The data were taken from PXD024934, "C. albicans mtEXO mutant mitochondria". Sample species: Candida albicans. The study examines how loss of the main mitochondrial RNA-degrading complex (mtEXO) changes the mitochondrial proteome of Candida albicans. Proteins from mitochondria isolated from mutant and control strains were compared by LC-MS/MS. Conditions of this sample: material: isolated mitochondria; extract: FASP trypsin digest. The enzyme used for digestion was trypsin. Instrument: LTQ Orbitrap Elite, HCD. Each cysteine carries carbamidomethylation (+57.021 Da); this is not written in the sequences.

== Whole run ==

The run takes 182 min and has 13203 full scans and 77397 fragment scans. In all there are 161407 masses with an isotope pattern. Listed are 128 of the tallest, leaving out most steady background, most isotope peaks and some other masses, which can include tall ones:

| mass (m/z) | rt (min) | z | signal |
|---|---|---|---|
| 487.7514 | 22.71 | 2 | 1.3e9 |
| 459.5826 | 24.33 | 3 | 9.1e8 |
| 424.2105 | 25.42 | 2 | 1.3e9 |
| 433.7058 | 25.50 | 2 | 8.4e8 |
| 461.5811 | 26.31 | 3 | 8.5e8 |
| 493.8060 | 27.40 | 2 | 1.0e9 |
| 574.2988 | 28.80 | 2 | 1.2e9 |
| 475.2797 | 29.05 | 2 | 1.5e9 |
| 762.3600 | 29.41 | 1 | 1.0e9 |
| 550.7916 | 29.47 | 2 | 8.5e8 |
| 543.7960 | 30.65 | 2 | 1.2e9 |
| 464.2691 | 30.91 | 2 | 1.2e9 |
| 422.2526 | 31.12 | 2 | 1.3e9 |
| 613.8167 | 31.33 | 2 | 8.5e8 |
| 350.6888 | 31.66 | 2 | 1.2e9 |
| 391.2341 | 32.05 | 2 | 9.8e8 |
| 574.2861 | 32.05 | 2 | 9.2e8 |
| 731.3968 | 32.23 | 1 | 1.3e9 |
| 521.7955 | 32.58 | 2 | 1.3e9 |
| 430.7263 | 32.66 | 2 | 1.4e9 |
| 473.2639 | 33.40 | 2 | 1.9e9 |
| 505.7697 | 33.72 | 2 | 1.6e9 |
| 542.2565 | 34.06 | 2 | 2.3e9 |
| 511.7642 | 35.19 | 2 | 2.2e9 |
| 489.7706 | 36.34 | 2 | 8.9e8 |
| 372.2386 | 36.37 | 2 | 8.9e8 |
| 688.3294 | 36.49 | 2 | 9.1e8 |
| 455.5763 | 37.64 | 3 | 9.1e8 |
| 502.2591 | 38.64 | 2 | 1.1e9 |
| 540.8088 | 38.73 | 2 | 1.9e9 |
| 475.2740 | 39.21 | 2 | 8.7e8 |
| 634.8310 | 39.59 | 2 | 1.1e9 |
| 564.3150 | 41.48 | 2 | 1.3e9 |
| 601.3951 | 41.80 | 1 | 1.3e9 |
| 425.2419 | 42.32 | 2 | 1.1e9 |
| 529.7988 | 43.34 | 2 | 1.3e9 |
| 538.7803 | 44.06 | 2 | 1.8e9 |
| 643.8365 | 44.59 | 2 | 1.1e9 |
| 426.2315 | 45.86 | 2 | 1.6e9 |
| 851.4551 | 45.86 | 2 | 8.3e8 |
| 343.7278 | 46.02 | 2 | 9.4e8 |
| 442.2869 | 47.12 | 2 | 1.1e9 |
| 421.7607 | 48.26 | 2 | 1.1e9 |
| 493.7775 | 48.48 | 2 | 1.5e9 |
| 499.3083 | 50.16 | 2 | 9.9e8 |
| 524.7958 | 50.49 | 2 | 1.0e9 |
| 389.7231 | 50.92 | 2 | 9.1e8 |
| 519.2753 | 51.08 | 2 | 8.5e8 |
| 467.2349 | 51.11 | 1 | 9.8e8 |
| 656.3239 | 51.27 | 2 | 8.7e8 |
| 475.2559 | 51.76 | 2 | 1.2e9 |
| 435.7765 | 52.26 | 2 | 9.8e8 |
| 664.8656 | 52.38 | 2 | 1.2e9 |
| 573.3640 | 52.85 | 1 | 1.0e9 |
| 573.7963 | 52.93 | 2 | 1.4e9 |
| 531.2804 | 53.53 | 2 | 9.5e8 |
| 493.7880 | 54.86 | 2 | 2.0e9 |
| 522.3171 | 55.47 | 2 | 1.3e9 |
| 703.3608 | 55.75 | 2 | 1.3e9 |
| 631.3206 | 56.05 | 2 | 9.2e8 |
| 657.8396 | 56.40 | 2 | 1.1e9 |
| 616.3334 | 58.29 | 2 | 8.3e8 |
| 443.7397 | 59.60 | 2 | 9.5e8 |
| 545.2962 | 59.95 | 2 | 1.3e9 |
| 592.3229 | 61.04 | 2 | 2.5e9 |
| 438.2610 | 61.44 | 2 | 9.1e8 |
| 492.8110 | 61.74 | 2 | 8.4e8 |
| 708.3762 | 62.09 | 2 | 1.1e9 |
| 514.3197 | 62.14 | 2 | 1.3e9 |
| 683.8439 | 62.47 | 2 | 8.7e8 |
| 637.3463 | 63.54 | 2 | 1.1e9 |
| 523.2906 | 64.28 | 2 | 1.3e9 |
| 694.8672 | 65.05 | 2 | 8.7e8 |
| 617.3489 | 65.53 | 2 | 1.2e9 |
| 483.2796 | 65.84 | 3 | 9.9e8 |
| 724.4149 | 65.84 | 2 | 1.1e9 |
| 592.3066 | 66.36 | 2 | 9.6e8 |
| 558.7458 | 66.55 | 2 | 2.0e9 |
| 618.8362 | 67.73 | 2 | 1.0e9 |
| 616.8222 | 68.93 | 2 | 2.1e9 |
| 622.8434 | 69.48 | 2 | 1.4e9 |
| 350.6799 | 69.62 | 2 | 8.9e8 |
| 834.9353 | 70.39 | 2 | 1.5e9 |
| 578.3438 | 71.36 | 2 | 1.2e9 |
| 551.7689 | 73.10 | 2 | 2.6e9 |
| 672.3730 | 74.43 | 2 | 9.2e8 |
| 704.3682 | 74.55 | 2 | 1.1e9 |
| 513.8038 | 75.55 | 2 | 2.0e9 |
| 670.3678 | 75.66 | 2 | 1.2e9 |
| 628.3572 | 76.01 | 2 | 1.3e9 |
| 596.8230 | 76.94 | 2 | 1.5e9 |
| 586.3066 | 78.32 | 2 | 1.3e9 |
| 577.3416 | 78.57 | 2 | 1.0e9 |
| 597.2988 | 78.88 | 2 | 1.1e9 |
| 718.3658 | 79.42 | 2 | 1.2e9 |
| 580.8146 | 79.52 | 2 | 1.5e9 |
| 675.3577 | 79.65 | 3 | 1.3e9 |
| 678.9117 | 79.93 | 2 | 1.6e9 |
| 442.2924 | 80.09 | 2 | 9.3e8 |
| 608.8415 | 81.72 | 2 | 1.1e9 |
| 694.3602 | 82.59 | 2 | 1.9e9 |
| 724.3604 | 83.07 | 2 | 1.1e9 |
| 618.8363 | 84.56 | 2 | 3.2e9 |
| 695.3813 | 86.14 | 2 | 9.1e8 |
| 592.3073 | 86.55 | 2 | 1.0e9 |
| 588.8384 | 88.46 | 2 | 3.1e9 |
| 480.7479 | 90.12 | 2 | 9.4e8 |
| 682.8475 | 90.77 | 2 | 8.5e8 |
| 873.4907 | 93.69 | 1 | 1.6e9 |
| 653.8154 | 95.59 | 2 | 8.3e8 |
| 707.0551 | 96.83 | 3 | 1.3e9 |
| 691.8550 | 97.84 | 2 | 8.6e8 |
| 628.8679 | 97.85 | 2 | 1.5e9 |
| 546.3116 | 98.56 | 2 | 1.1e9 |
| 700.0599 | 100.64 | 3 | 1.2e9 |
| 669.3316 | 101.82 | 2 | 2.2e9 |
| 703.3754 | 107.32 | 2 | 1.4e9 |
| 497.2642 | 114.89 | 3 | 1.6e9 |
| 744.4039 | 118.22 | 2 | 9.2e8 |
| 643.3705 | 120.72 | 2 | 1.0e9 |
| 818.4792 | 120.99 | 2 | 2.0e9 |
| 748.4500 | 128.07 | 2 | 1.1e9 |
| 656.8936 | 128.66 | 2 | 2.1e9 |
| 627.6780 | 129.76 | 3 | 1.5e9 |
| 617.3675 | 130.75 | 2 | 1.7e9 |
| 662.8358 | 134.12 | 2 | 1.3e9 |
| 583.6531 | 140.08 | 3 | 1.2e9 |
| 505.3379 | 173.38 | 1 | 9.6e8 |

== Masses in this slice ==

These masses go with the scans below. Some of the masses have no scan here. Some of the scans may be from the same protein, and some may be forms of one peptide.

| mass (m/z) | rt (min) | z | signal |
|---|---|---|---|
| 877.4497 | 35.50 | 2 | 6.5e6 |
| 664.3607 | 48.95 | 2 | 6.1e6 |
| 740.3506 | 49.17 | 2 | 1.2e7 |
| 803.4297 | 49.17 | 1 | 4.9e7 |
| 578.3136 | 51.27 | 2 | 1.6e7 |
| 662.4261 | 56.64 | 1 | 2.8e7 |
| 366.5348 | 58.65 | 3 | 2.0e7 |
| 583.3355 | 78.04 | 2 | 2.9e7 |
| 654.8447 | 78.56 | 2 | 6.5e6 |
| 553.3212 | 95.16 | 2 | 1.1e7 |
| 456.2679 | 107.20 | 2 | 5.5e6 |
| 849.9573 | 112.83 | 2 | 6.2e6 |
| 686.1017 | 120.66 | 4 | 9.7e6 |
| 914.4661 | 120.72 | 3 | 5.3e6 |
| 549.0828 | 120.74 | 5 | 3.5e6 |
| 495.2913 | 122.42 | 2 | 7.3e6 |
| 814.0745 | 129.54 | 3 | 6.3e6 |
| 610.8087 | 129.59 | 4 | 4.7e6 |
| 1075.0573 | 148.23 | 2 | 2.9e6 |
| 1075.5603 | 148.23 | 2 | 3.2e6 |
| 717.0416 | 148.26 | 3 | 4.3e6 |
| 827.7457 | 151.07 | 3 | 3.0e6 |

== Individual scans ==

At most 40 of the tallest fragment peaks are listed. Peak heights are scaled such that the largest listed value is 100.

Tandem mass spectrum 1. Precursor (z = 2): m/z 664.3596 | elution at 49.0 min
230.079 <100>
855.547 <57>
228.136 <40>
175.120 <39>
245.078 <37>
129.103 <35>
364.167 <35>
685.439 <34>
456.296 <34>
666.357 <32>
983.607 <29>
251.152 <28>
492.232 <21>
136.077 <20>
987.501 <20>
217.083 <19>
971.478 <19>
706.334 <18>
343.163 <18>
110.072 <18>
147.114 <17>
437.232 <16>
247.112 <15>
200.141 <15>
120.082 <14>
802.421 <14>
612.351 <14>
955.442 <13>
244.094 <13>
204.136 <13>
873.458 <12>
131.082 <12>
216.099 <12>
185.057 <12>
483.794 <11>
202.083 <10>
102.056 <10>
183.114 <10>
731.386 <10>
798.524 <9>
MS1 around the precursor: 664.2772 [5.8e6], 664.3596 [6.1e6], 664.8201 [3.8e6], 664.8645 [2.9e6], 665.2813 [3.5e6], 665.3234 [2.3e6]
What it could be:
* ININAANSNLQR [probable]
Protein: Amino-acid permease GAP1 (GAP1, Q5AG77)
Explained peaks:
230.079 <100> (n/a)
855.547 <57> (n/a)
228.136 <40> (b2)
175.120 <39> (y1)
245.078 <37> (n/a)
129.103 <35> (n/a)
364.167 <35> (n/a)
685.439 <34> (n/a)
456.296 <34> (n/a)
666.357 <32> (n/a)
983.607 <29> (n/a)
251.152 <28> (n/a)
492.232 <21> (n/a)
136.077 <20> (n/a)
987.501 <20> (y9)
217.083 <19> (n/a)
971.478 <19> (n/a)
706.334 <18> (n/a)
343.163 <18> (n/a)
110.072 <18> (n/a)
147.114 <17> (n/a)
437.232 <16> (y8++)
247.112 <15> (n/a)
200.141 <15> (a2)
120.082 <14> (n/a)
802.421 <14> (y7)
612.351 <14> (n/a)
955.442 <13> (n/a)
244.094 <13> (n/a)
204.136 <13> (n/a)
873.458 <12> (y8)
131.082 <12> (n/a)
216.099 <12> (n/a)
185.057 <12> (n/a)
483.794 <11> (n/a)
202.083 <10> (n/a)
102.056 <10> (n/a)
183.114 <10> (n/a)
731.386 <10> (y6)
798.524 <9> (n/a)

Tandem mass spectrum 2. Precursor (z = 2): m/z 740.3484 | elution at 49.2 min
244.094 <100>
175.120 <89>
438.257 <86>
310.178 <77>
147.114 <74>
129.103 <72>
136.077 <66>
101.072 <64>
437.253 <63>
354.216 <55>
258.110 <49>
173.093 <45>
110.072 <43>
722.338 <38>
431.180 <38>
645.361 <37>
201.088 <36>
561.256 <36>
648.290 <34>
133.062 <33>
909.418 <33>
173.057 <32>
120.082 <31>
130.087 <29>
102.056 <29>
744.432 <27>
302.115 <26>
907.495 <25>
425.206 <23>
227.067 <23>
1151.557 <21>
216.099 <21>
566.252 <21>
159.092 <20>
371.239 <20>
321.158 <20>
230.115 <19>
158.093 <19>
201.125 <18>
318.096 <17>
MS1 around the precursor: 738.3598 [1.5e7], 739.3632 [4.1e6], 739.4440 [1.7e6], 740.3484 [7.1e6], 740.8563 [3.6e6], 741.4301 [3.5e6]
What it could be:
* AEQDEYVQEQIK [probable]
Explained peaks:
244.094 <100> (n/a)
175.120 <89> (n/a)
438.257 <86> (n/a)
310.178 <77> (n/a)
147.114 <74> (y1)
129.103 <72> (y1-H2O)
136.077 <66> (imm(Y))
101.072 <64> (imm(Q))
437.253 <63> (n/a)
354.216 <55> (n/a)
258.110 <49> (n/a)
173.093 <45> (a2)
110.072 <43> (n/a)
722.338 <38> (n/a)
431.180 <38> (n/a)
645.361 <37> (y5)
201.088 <36> (b2)
561.256 <36> (n/a)
648.290 <34> (n/a)
133.062 <33> (n/a)
909.418 <33> (n/a)
173.057 <32> (n/a)
120.082 <31> (n/a)
130.087 <29> (y1-NH3)
102.056 <29> (imm(E))
744.432 <27> (y6)
302.115 <26> (n/a)
907.495 <25> (y7)
425.206 <23> (n/a)
227.067 <23> (n/a)
1151.557 <21> (y9)
216.099 <21> (n/a)
566.252 <21> (n/a)
159.092 <20> (n/a)
371.239 <20> (n/a)
321.158 <20> (n/a)
230.115 <19> (n/a)
158.093 <19> (n/a)
201.125 <18> (n/a)
318.096 <17> (n/a)

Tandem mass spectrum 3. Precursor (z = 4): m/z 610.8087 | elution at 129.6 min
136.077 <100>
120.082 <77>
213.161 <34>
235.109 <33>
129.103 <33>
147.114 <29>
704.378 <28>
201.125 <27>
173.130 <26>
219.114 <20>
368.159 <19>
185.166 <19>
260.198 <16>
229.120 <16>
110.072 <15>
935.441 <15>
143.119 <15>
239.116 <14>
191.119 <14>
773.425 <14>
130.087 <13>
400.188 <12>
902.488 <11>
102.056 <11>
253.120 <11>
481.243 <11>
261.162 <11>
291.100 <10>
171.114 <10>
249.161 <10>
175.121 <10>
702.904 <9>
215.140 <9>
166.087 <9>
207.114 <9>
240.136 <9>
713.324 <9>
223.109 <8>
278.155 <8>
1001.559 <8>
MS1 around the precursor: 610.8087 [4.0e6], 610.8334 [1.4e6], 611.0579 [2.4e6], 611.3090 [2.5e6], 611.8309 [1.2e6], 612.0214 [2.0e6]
What it could be:
* THEIYSYSLEDLDKLEQDLK with an M+1 precursor [probable]
Protein: Uncharacterized protein (CAALFM_C703830CA, A0A1D8PRF3)
Explained peaks:
136.077 <100> (imm(Y))
120.082 <77> (n/a)
213.161 <34> (n/a)
235.109 <33> (n/a)
129.103 <33> (y1-H2O)
147.114 <29> (y1)
704.378 <28> (n/a)
201.125 <27> (n/a)
173.130 <26> (n/a)
219.114 <20> (n/a)
368.159 <19> (b3)
185.166 <19> (n/a)
260.198 <16> (y2)
229.120 <16> (n/a)
110.072 <15> (imm(H))
935.441 <15> (n/a)
143.119 <15> (n/a)
239.116 <14> (b2)
191.119 <14> (n/a)
773.425 <14> (n/a)
130.087 <13> (y1-NH3)
400.188 <12> (n/a)
902.488 <11> (n/a)
102.056 <11> (imm(E))
253.120 <11> (n/a)
481.243 <11> (b4)
261.162 <11> (n/a)
291.100 <10> (n/a)
171.114 <10> (n/a)
249.161 <10> (n/a)
175.121 <10> (n/a)
702.904 <9> (n/a)
215.140 <9> (n/a)
166.087 <9> (n/a)
207.114 <9> (n/a)
240.136 <9> (n/a)
713.324 <9> (b6-H2O)
223.109 <8> (n/a)
278.155 <8> (n/a)
1001.559 <8> (n/a)

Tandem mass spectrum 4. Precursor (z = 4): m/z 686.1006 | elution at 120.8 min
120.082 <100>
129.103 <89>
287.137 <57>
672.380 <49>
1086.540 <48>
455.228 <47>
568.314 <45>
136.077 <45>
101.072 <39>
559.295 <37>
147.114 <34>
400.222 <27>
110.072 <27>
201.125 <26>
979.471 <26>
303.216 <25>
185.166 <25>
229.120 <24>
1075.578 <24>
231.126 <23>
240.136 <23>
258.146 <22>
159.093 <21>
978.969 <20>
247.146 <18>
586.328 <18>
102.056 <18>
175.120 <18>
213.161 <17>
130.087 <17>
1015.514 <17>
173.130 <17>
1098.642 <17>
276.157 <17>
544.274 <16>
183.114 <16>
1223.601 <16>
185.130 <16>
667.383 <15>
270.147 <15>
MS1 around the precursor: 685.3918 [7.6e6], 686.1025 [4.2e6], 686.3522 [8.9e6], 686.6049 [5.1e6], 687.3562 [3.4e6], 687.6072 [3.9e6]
What it could be:
* KAMVEILDDFVEKHPEELDNIEK [probable]
Protein: Uncharacterized protein (CAALFM_C601560WA, Q5A4L1)
Explained peaks:
120.082 <100> (imm(F))
129.103 <89> (y1-H2O)
287.137 <57> (n/a)
672.380 <49> (b6)
1086.540 <48> (y9)
455.228 <47> (n/a)
568.314 <45> (n/a)
136.077 <45> (n/a)
101.072 <39> (n/a)
559.295 <37> (b5)
147.114 <34> (y1)
400.222 <27> (n/a)
110.072 <27> (imm(H))
201.125 <26> (n/a)
979.471 <26> (y16++ isotope)
303.216 <25> (n/a)
185.166 <25> (n/a)
229.120 <24> (n/a)
1075.578 <24> (n/a)
231.126 <23> (n/a)
240.136 <23> (n/a)
258.146 <22> (y2-H2O)
159.093 <21> (n/a)
978.969 <20> (y16++)
247.146 <18> (n/a)
586.328 <18> (n/a)
102.056 <18> (imm(E))
175.120 <18> (n/a)
213.161 <17> (n/a)
130.087 <17> (y1-NH3)
1015.514 <17> (b9)
173.130 <17> (n/a)
1098.642 <17> (n/a)
276.157 <17> (y2)
544.274 <16> (n/a)
183.114 <16> (b2-NH3)
1223.601 <16> (y10)
185.130 <16> (n/a)
667.383 <15> (n/a)
270.147 <15> (n/a)

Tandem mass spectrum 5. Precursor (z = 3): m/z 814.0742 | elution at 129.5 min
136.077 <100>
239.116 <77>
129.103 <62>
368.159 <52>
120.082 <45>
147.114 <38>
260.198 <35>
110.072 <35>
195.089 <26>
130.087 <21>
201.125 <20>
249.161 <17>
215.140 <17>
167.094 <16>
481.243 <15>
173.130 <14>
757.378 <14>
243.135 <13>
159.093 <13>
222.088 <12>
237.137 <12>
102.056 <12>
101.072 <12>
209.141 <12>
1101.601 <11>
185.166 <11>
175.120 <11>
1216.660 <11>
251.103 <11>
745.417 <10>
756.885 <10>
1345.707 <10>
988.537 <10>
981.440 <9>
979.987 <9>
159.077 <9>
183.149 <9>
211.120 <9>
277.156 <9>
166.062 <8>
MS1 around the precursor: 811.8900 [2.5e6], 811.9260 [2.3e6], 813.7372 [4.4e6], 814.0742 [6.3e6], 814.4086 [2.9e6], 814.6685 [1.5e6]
What it could be:
* THEIYSYSLEDLDKLEQDLK with an M+1 precursor [secure]
Protein: Uncharacterized protein (CAALFM_C703830CA, A0A1D8PRF3)
Explained peaks:
136.077 <100> (imm(Y))
239.116 <77> (b2)
129.103 <62> (y1-H2O)
368.159 <52> (b3)
120.082 <45> (n/a)
147.114 <38> (y1)
260.198 <35> (y2)
110.072 <35> (imm(H))
195.089 <26> (n/a)
130.087 <21> (y1-NH3)
201.125 <20> (SL internal)
249.161 <17> (IY-CO internal)
215.140 <17> (EI-CO internal)
167.094 <16> (n/a)
481.243 <15> (b4)
173.130 <14> (SL-CO internal)
757.378 <14> (n/a)
243.135 <13> (EI internal)
159.093 <13> (n/a)
222.088 <12> (n/a)
237.137 <12> (n/a)
102.056 <12> (imm(E))
101.072 <12> (imm(Q))
209.141 <12> (n/a)
1101.601 <11> (n/a)
185.166 <11> (n/a)
175.120 <11> (n/a)
1216.660 <11> (y10)
251.103 <11> (YS internal)
745.417 <10> (y6)
756.885 <10> (n/a)
1345.707 <10> (y11)
988.537 <10> (y8)
981.440 <9> (b8)
979.987 <9> (y16++)
159.077 <9> (n/a)
183.149 <9> (n/a)
211.120 <9> (a2)
277.156 <9> (IY internal)
166.062 <8> (n/a)

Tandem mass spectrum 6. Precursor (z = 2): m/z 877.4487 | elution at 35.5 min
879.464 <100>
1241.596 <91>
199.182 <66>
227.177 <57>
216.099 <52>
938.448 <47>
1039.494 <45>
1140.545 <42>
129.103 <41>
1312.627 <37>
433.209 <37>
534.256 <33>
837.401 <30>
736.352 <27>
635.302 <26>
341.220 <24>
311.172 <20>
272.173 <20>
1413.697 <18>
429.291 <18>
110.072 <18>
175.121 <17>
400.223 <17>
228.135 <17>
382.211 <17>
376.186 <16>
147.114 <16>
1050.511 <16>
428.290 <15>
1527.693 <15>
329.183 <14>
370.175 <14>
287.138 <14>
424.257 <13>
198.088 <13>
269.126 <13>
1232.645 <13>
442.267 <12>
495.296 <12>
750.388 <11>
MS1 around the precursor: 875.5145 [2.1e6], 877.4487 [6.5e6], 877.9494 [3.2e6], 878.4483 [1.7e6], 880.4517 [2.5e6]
What it could be:
* ILNTATTTTTTTTGGGDK [secure]
Protein: Uncharacterized protein (QCE1, A0A1D8PQV0)
Explained peaks:
879.464 <100> (n/a)
1241.596 <91> (y13)
199.182 <66> (a2)
227.177 <57> (b2)
216.099 <52> (NT internal)
938.448 <47> (y10)
1039.494 <45> (y11)
1140.545 <42> (y12)
129.103 <41> (y1-H2O)
1312.627 <37> (y14)
433.209 <37> (y5)
534.256 <33> (y6)
837.401 <30> (y9)
736.352 <27> (y8)
635.302 <26> (y7)
341.220 <24> (b3)
311.172 <20> (LNT-H2O internal)
272.173 <20> (n/a)
1413.697 <18> (n/a)
429.291 <18> (n/a)
110.072 <18> (n/a)
175.121 <17> (n/a)
400.223 <17> (LNTA internal)
228.135 <17> (LN internal)
382.211 <17> (n/a)
376.186 <16> (y4)
147.114 <16> (y1)
1050.511 <16> (n/a)
428.290 <15> (n/a)
1527.693 <15> (n/a)
329.183 <14> (LNT internal)
370.175 <14> (n/a)
287.138 <14> (NTA internal)
424.257 <13> (b4-H2O)
198.088 <13> (NT-H2O internal)
269.126 <13> (NTA-H2O internal)
1232.645 <13> (n/a)
442.267 <12> (b4)
495.296 <12> (b5-H2O)
750.388 <11> (n/a)

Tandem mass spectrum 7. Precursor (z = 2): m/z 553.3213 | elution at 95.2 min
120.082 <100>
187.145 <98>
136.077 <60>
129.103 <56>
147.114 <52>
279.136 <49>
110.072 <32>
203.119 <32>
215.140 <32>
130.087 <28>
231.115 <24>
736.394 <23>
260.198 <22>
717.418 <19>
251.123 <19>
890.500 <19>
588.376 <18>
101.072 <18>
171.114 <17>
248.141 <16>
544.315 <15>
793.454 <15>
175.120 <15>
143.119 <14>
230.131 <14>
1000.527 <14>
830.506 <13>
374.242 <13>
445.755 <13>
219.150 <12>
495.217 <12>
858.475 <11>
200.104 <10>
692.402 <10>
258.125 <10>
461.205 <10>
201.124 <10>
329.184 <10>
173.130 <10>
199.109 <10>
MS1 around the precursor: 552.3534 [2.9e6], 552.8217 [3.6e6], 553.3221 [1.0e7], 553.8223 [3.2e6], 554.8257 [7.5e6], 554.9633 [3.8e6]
What it could be:
* QFLETLNLK [secure]
Protein: Uncharacterized protein (CAALFM_C703830CA, A0A1D8PRF3)
Explained peaks:
120.082 <100> (imm(F))
187.145 <98> (n/a)
136.077 <60> (n/a)
129.103 <56> (y1-H2O)
147.114 <52> (y1)
279.136 <49> (n/a)
110.072 <32> (n/a)
203.119 <32> (n/a)
215.140 <32> (n/a)
130.087 <28> (y1-NH3)
231.115 <24> (n/a)
736.394 <23> (n/a)
260.198 <22> (y2)
717.418 <19> (y6)
251.123 <19> (n/a)
890.500 <19> (n/a)
588.376 <18> (y5)
101.072 <18> (a1)
171.114 <17> (n/a)
248.141 <16> (a2)
544.315 <15> (precursor-H2O++)
793.454 <15> (n/a)
175.120 <15> (n/a)
143.119 <14> (n/a)
230.131 <14> (n/a)
1000.527 <14> (n/a)
830.506 <13> (y7)
374.242 <13> (y3)
445.755 <13> (n/a)
219.150 <12> (n/a)
495.217 <12> (n/a)
858.475 <11> (n/a)
200.104 <10> (n/a)
692.402 <10> (n/a)
258.125 <10> (b2-H2O)
461.205 <10> (n/a)
201.124 <10> (n/a)
329.184 <10> (TLN internal)
173.130 <10> (n/a)
199.109 <10> (n/a)

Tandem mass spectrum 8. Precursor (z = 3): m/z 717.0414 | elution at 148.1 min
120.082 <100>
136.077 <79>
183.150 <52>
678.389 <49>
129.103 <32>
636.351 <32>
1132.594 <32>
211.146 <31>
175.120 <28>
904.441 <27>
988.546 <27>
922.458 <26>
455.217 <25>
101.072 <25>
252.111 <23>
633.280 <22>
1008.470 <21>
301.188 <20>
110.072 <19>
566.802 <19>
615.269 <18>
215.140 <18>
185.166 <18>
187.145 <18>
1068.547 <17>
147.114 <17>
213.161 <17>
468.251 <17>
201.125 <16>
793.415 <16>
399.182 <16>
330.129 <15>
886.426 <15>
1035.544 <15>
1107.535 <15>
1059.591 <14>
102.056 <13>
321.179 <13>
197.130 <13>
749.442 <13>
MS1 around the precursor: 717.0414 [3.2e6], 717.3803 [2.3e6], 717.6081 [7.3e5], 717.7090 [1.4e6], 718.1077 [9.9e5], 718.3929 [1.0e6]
What it could be:
* NHFSFITGLPLEDPIFSSK [secure]
Protein: Uncharacterized protein (QCE1, A0A1D8PQV0)
Explained peaks:
120.082 <100> (imm(F))
136.077 <79> (n/a)
183.150 <52> (LP-CO internal)
678.389 <49> (y6)
129.103 <32> (y1-H2O)
636.351 <32> (n/a)
1132.594 <32> (y10)
211.146 <31> (LP internal)
175.120 <28> (n/a)
904.441 <27> (b8)
988.546 <27> (n/a)
922.458 <26> (y8)
455.217 <25> (PLED internal)
101.072 <25> (n/a)
252.111 <23> (b2)
633.280 <22> (b5)
1008.470 <21> (n/a)
301.188 <20> (n/a)
110.072 <19> (imm(H))
566.802 <19> (y10++)
615.269 <18> (b5-H2O)
215.140 <18> (IT internal)
185.166 <18> (n/a)
187.145 <18> (IT-CO internal)
1068.547 <17> (n/a)
147.114 <17> (y1)
213.161 <17> (n/a)
468.251 <17> (y4)
201.125 <16> (n/a)
793.415 <16> (y7)
399.182 <16> (b3)
330.129 <15> (n/a)
886.426 <15> (b8-H2O)
1035.544 <15> (y9)
1107.535 <15> (n/a)
1059.591 <14> (n/a)
102.056 <13> (imm(E))
321.179 <13> (y3)
197.130 <13> (IT-H2O internal)
749.442 <13> (n/a)

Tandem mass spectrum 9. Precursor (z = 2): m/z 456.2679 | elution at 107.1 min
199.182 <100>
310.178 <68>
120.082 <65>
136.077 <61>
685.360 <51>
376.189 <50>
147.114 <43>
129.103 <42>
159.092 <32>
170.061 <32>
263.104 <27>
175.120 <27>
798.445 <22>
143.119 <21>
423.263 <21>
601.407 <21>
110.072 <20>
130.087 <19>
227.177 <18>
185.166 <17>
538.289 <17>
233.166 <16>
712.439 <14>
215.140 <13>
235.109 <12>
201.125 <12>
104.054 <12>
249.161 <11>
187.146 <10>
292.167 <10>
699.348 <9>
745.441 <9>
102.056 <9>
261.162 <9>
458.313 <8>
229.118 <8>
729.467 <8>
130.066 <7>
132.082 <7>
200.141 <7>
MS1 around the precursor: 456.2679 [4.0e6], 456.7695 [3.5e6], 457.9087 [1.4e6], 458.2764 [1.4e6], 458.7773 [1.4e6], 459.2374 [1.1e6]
What it could be:
* LLFDIYK [secure]
Protein: Uncharacterized protein (QCE1, A0A1D8PQV0)
Explained peaks:
199.182 <100> (a2)
310.178 <68> (y2)
120.082 <65> (imm(F))
136.077 <61> (imm(Y))
685.360 <51> (y5)
376.189 <50> (LFD internal)
147.114 <43> (y1)
129.103 <42> (y1-H2O)
159.092 <32> (n/a)
170.061 <32> (n/a)
263.104 <27> (FD internal)
175.120 <27> (n/a)
798.445 <22> (y6)
143.119 <21> (n/a)
423.263 <21> (y3)
601.407 <21> (n/a)
110.072 <20> (n/a)
130.087 <19> (y1-NH3)
227.177 <18> (b2)
185.166 <17> (n/a)
538.289 <17> (y4)
233.166 <16> (LF-CO internal)
712.439 <14> (n/a)
215.140 <13> (n/a)
235.109 <12> (FD-CO internal)
201.125 <12> (DI-CO internal)
104.054 <12> (n/a)
249.161 <11> (n/a)
187.146 <10> (n/a)
292.167 <10> (y2-H2O)
699.348 <9> (n/a)
745.441 <9> (n/a)
102.056 <9> (n/a)
261.162 <9> (LF internal)
458.313 <8> (n/a)
229.118 <8> (DI internal)
729.467 <8> (n/a)
130.066 <7> (n/a)
132.082 <7> (n/a)
200.141 <7> (n/a)

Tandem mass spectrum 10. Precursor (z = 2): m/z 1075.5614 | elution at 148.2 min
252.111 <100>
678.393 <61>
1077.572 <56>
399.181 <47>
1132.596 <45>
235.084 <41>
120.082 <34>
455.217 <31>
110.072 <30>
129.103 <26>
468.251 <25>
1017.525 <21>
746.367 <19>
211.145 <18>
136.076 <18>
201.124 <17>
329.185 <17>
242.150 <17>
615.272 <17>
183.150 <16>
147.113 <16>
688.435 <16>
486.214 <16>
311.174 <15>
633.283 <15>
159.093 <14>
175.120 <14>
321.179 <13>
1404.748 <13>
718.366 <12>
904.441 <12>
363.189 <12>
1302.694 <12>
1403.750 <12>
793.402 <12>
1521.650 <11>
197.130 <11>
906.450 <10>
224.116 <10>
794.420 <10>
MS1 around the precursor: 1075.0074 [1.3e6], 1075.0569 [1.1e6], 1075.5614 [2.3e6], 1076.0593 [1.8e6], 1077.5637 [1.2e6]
What it could be:
* NHFSFITGLPLEDPIFSSK with an M+1 precursor [secure]
Protein: Uncharacterized protein (QCE1, A0A1D8PQV0)
Explained peaks:
252.111 <100> (b2)
678.393 <61> (y6)
1077.572 <56> (n/a)
399.181 <47> (b3)
1132.596 <45> (y10)
235.084 <41> (b2-NH3)
120.082 <34> (imm(F))
455.217 <31> (PLED internal)
110.072 <30> (imm(H))
129.103 <26> (y1-H2O)
468.251 <25> (y4)
1017.525 <21> (b9)
746.367 <19> (b6)
211.145 <18> (LP internal)
136.076 <18> (n/a)
201.124 <17> (n/a)
329.185 <17> (n/a)
242.150 <17> (n/a)
615.272 <17> (b5-H2O)
183.150 <16> (LP-CO internal)
147.113 <16> (y1)
688.435 <16> (n/a)
486.214 <16> (b4)
311.174 <15> (n/a)
633.283 <15> (b5)
159.093 <14> (n/a)
175.120 <14> (n/a)
321.179 <13> (y3)
1404.748 <13> (y13 isotope)
718.366 <12> (n/a)
904.441 <12> (b8)
363.189 <12> (n/a)
1302.694 <12> (y12)
1403.750 <12> (y13)
793.402 <12> (y7)
1521.650 <11> (n/a)
197.130 <11> (n/a)
906.450 <10> (b16-NH3++)
224.116 <10> (a2)
794.420 <10> (n/a)

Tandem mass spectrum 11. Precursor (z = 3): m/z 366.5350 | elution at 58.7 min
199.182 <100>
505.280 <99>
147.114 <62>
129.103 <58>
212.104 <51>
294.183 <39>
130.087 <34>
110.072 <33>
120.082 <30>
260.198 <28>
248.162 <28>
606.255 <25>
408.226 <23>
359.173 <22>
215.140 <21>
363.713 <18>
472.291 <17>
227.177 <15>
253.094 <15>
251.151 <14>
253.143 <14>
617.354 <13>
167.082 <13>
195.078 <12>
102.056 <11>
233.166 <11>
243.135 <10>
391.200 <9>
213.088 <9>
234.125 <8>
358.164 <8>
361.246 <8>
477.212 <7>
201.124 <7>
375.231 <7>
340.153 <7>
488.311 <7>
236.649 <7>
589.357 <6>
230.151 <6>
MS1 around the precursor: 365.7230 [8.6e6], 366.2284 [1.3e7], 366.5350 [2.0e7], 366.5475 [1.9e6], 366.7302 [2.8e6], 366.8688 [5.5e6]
What it could be:
* EELHDLLTK [secure]
Protein: Uncharacterized protein (CAALFM_C601560WA, Q5A4L1)
Explained peaks:
199.182 <100> (n/a)
505.280 <99> (n/a)
147.114 <62> (y1)
129.103 <58> (y1-H2O)
212.104 <51> (n/a)
294.183 <39> (n/a)
130.087 <34> (y1-NH3)
110.072 <33> (imm(H))
120.082 <30> (n/a)
260.198 <28> (n/a)
248.162 <28> (y2)
606.255 <25> (b5-H2O)
408.226 <23> (n/a)
359.173 <22> (n/a)
215.140 <21> (n/a)
363.713 <18> (y6++)
472.291 <17> (n/a)
227.177 <15> (n/a)
253.094 <15> (n/a)
251.151 <14> (n/a)
253.143 <14> (n/a)
617.354 <13> (n/a)
167.082 <13> (n/a)
195.078 <12> (n/a)
102.056 <11> (a1)
233.166 <11> (n/a)
243.135 <10> (n/a)
391.200 <9> (n/a)
213.088 <9> (n/a)
234.125 <8> (n/a)
358.164 <8> (n/a)
361.246 <8> (y3)
477.212 <7> (n/a)
201.124 <7> (n/a)
375.231 <7> (n/a)
340.153 <7> (n/a)
488.311 <7> (n/a)
236.649 <7> (n/a)
589.357 <6> (y5)
230.151 <6> (y2-H2O)

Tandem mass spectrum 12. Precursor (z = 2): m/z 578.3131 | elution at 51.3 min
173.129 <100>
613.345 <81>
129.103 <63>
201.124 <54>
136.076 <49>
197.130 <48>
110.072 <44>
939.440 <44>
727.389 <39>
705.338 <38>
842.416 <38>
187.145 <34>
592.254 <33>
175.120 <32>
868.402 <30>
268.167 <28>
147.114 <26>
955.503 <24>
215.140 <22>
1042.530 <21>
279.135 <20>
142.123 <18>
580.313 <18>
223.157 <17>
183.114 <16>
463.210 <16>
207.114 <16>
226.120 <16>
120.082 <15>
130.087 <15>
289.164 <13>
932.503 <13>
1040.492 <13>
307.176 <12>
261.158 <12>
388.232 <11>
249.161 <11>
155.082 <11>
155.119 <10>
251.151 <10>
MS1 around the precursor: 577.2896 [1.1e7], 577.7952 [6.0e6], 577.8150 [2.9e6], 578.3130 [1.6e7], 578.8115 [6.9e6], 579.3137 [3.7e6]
What it could be:
* LSLDNPQVNR [secure]
Protein: Uncharacterized protein (QCE1, A0A1D8PQV0)
Explained peaks:
173.129 <100> (a2)
613.345 <81> (y5)
129.103 <63> (n/a)
201.124 <54> (b2)
136.076 <49> (n/a)
197.130 <48> (n/a)
110.072 <44> (n/a)
939.440 <44> (n/a)
727.389 <39> (y6)
705.338 <38> (n/a)
842.416 <38> (y7)
187.145 <34> (n/a)
592.254 <33> (n/a)
175.120 <32> (y1)
868.402 <30> (n/a)
268.167 <28> (n/a)
147.114 <26> (n/a)
955.503 <24> (y8)
215.140 <22> (n/a)
1042.530 <21> (y9)
279.135 <20> (n/a)
142.123 <18> (n/a)
580.313 <18> (n/a)
223.157 <17> (n/a)
183.114 <16> (b2-H2O)
463.210 <16> (n/a)
207.114 <16> (n/a)
226.120 <16> (n/a)
120.082 <15> (n/a)
130.087 <15> (n/a)
289.164 <13> (y2)
932.503 <13> (n/a)
1040.492 <13> (n/a)
307.176 <12> (y5++)
261.158 <12> (n/a)
388.232 <11> (y3)
249.161 <11> (n/a)
155.082 <11> (n/a)
155.119 <10> (n/a)
251.151 <10> (n/a)
Likely interfering peptide: LTAYLEQCR [z=2] - b2 215.14, y3 463.21, y4 592.25, y5 705.34, y6 868.40, y7 939.44, y8 1040.49

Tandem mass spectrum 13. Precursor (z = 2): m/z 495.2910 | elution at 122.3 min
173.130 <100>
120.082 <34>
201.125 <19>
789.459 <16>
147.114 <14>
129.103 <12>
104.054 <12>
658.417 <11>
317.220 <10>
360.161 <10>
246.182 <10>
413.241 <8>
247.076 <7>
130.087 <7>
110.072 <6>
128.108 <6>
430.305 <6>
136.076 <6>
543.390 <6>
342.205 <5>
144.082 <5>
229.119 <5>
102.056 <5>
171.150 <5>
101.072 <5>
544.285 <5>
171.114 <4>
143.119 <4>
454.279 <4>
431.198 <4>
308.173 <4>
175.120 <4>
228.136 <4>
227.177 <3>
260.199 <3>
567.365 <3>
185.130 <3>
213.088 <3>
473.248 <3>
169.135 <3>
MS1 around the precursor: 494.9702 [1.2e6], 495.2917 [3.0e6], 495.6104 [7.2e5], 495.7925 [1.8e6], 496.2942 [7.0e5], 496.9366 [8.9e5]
What it could be:
* SLMDILAVK [secure]
Protein: Uncharacterized protein (QCE1, A0A1D8PQV0)
Explained peaks:
173.130 <100> (a2)
120.082 <34> (n/a)
201.125 <19> (b2)
789.459 <16> (y7)
147.114 <14> (y1)
129.103 <12> (y1-H2O)
104.054 <12> (imm(M))
658.417 <11> (y6)
317.220 <10> (y3)
360.161 <10> (LMD internal)
246.182 <10> (y2)
413.241 <8> (DILA internal)
247.076 <7> (MD internal)
130.087 <7> (y1-NH3)
110.072 <6> (n/a)
128.108 <6> (n/a)
430.305 <6> (y4)
136.076 <6> (n/a)
543.390 <6> (y5)
342.205 <5> (DIL internal)
144.082 <5> (n/a)
229.119 <5> (DI internal)
102.056 <5> (n/a)
171.150 <5> (n/a)
101.072 <5> (n/a)
544.285 <5> (n/a)
171.114 <4> (AV internal)
143.119 <4> (AV-CO internal)
454.279 <4> (n/a)
431.198 <4> (n/a)
308.173 <4> (n/a)
175.120 <4> (n/a)
228.136 <4> (n/a)
227.177 <3> (IL internal)
260.199 <3> (n/a)
567.365 <3> (n/a)
185.130 <3> (LA internal)
213.088 <3> (n/a)
473.248 <3> (LMDI internal)
169.135 <3> (n/a)

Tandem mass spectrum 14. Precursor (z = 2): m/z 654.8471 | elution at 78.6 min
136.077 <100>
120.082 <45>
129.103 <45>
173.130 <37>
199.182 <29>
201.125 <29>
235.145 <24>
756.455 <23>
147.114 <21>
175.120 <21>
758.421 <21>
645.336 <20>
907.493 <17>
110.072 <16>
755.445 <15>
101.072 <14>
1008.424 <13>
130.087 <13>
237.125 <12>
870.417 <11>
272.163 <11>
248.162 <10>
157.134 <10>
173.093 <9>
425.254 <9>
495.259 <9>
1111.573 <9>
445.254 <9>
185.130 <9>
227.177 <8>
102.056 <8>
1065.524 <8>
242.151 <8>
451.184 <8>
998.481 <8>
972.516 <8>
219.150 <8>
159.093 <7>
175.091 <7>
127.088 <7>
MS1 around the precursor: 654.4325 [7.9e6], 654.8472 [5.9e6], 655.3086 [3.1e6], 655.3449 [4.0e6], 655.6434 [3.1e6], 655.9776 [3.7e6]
What it could be:
* SLSNPTTIFSNK [probable]
Protein: Uncharacterized protein (QCE1, A0A1D8PQV0)
Explained peaks:
136.077 <100> (n/a)
120.082 <45> (imm(F))
129.103 <45> (y1-H2O)
173.130 <37> (a2)
199.182 <29> (n/a)
201.125 <29> (b2)
235.145 <24> (n/a)
756.455 <23> (n/a)
147.114 <21> (y1)
175.120 <21> (n/a)
758.421 <21> (n/a)
645.336 <20> (n/a)
907.493 <17> (y8)
110.072 <16> (n/a)
755.445 <15> (n/a)
101.072 <14> (n/a)
1008.424 <13> (n/a)
130.087 <13> (y1-NH3)
237.125 <12> (n/a)
870.417 <11> (n/a)
272.163 <11> (n/a)
248.162 <10> (n/a)
157.134 <10> (n/a)
173.093 <9> (n/a)
425.254 <9> (n/a)
495.259 <9> (y4)
1111.573 <9> (n/a)
445.254 <9> (n/a)
185.130 <9> (n/a)
227.177 <8> (n/a)
102.056 <8> (n/a)
1065.524 <8> (n/a)
242.151 <8> (n/a)
451.184 <8> (n/a)
998.481 <8> (n/a)
972.516 <8> (n/a)
219.150 <8> (n/a)
159.093 <7> (n/a)
175.091 <7> (n/a)
127.088 <7> (n/a)

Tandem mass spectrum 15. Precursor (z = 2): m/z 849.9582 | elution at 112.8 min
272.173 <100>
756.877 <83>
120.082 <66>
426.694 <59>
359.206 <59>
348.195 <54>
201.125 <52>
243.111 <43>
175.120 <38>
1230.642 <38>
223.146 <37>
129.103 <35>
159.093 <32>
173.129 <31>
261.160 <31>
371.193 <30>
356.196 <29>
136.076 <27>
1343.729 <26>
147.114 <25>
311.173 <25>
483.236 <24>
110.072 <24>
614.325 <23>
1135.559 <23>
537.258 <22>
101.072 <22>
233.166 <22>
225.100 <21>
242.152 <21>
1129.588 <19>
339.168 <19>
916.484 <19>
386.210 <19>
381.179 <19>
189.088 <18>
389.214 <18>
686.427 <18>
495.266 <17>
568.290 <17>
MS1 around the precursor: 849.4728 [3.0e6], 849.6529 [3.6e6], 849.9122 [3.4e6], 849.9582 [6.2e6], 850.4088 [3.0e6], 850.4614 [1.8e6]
What it could be:
* QNILTNVDDLTIPSR [secure]
Protein: Uncharacterized protein (QCE1, A0A1D8PQV0)
Explained peaks:
272.173 <100> (n/a)
756.877 <83> (n/a)
120.082 <66> (n/a)
426.694 <59> (n/a)
359.206 <59> (y3)
348.195 <54> (n/a)
201.125 <52> (n/a)
243.111 <43> (b2)
175.120 <38> (y1)
1230.642 <38> (y11)
223.146 <37> (n/a)
129.103 <35> (n/a)
159.093 <32> (n/a)
173.129 <31> (n/a)
261.160 <31> (n/a)
371.193 <30> (n/a)
356.196 <29> (b3)
136.076 <27> (n/a)
1343.729 <26> (y12)
147.114 <25> (n/a)
311.173 <25> (n/a)
483.236 <24> (n/a)
110.072 <24> (n/a)
614.325 <23> (n/a)
1135.559 <23> (n/a)
537.258 <22> (n/a)
101.072 <22> (a1)
233.166 <22> (n/a)
225.100 <21> (b2-H2O)
242.152 <21> (n/a)
1129.588 <19> (y10)
339.168 <19> (b3-NH3)
916.484 <19> (y8)
386.210 <19> (n/a)
381.179 <19> (n/a)
189.088 <18> (n/a)
389.214 <18> (n/a)
686.427 <18> (y6)
495.266 <17> (n/a)
568.290 <17> (n/a)

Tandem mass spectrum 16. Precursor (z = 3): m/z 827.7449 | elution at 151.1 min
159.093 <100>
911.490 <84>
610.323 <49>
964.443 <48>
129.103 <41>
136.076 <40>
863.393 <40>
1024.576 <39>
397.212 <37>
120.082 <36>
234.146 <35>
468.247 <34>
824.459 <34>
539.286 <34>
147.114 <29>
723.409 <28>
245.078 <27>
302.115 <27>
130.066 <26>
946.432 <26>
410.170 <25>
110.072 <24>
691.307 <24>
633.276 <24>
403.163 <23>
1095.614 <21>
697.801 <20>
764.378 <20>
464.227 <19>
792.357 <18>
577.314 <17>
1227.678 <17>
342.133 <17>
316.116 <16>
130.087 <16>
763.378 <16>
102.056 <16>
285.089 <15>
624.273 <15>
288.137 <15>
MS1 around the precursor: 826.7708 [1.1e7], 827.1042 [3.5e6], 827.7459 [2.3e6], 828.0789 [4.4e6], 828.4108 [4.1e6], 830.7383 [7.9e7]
What it could be: unidentified

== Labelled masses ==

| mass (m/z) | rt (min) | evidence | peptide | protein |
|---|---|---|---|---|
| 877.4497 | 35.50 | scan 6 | ILNTATTTTTTTTGGGDK | QCE1 |
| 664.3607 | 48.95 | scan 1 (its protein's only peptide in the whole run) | ININAANSNLQR | GAP1 (rests on one peptide) |
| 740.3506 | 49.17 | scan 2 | AEQDEYVQEQIK | - |
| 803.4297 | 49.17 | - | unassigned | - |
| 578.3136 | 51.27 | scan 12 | LSLDNPQVNR | QCE1 |
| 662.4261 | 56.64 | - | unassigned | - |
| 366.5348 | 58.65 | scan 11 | EELHDLLTK | Uncharacterized protein (Q5A4L1) |
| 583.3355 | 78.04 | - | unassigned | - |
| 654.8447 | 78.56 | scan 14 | SLSNPTTIFSNK | QCE1 |
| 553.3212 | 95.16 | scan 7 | QFLETLNLK | Uncharacterized protein (A0A1D8PRF3) |
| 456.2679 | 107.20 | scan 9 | LLFDIYK | QCE1 |
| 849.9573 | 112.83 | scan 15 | QNILTNVDDLTIPSR | QCE1 |
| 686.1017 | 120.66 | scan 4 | KAMVEILDDFVEKHPEELDNIEK | Uncharacterized protein (Q5A4L1) |
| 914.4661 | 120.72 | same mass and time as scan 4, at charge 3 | KAMVEILDDFVEKHPEELDNIEK | Uncharacterized protein (Q5A4L1) |
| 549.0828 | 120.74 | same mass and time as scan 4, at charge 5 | KAMVEILDDFVEKHPEELDNIEK | Uncharacterized protein (Q5A4L1) |
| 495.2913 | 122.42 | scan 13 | SLMDILAVK | QCE1 |
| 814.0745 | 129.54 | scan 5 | THEIYSYSLEDLDKLEQDLK with an M+1 precursor | Uncharacterized protein (A0A1D8PRF3) |
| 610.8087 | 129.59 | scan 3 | THEIYSYSLEDLDKLEQDLK with an M+1 precursor | Uncharacterized protein (A0A1D8PRF3) |
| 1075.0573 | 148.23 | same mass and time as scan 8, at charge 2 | NHFSFITGLPLEDPIFSSK | QCE1 |
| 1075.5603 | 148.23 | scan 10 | NHFSFITGLPLEDPIFSSK with an M+1 precursor | QCE1 |
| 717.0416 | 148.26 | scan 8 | NHFSFITGLPLEDPIFSSK | QCE1 |
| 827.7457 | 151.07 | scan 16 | unassigned | - |

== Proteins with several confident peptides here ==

- Scans 3, 5 and 7: 2 peptides of Uncharacterized protein (CAALFM_C703830CA, A0A1D8PRF3). These scans cover residues 2-21 and 159-167 of its 168 residues.
- Scans 4 and 11: 2 peptides of Uncharacterized protein (CAALFM_C601560WA, Q5A4L1). These scans cover residues 15-23 and 35-57 of its 344 residues.
- Scans 6, 8, 9, 10, 12, 13, 14 and 15: 7 peptides of Uncharacterized protein (QCE1, A0A1D8PQV0). These scans cover residues 12-18, 95-113, 197-211, 245-256, 374-391, 410-419 and 456-464 of its 482 residues.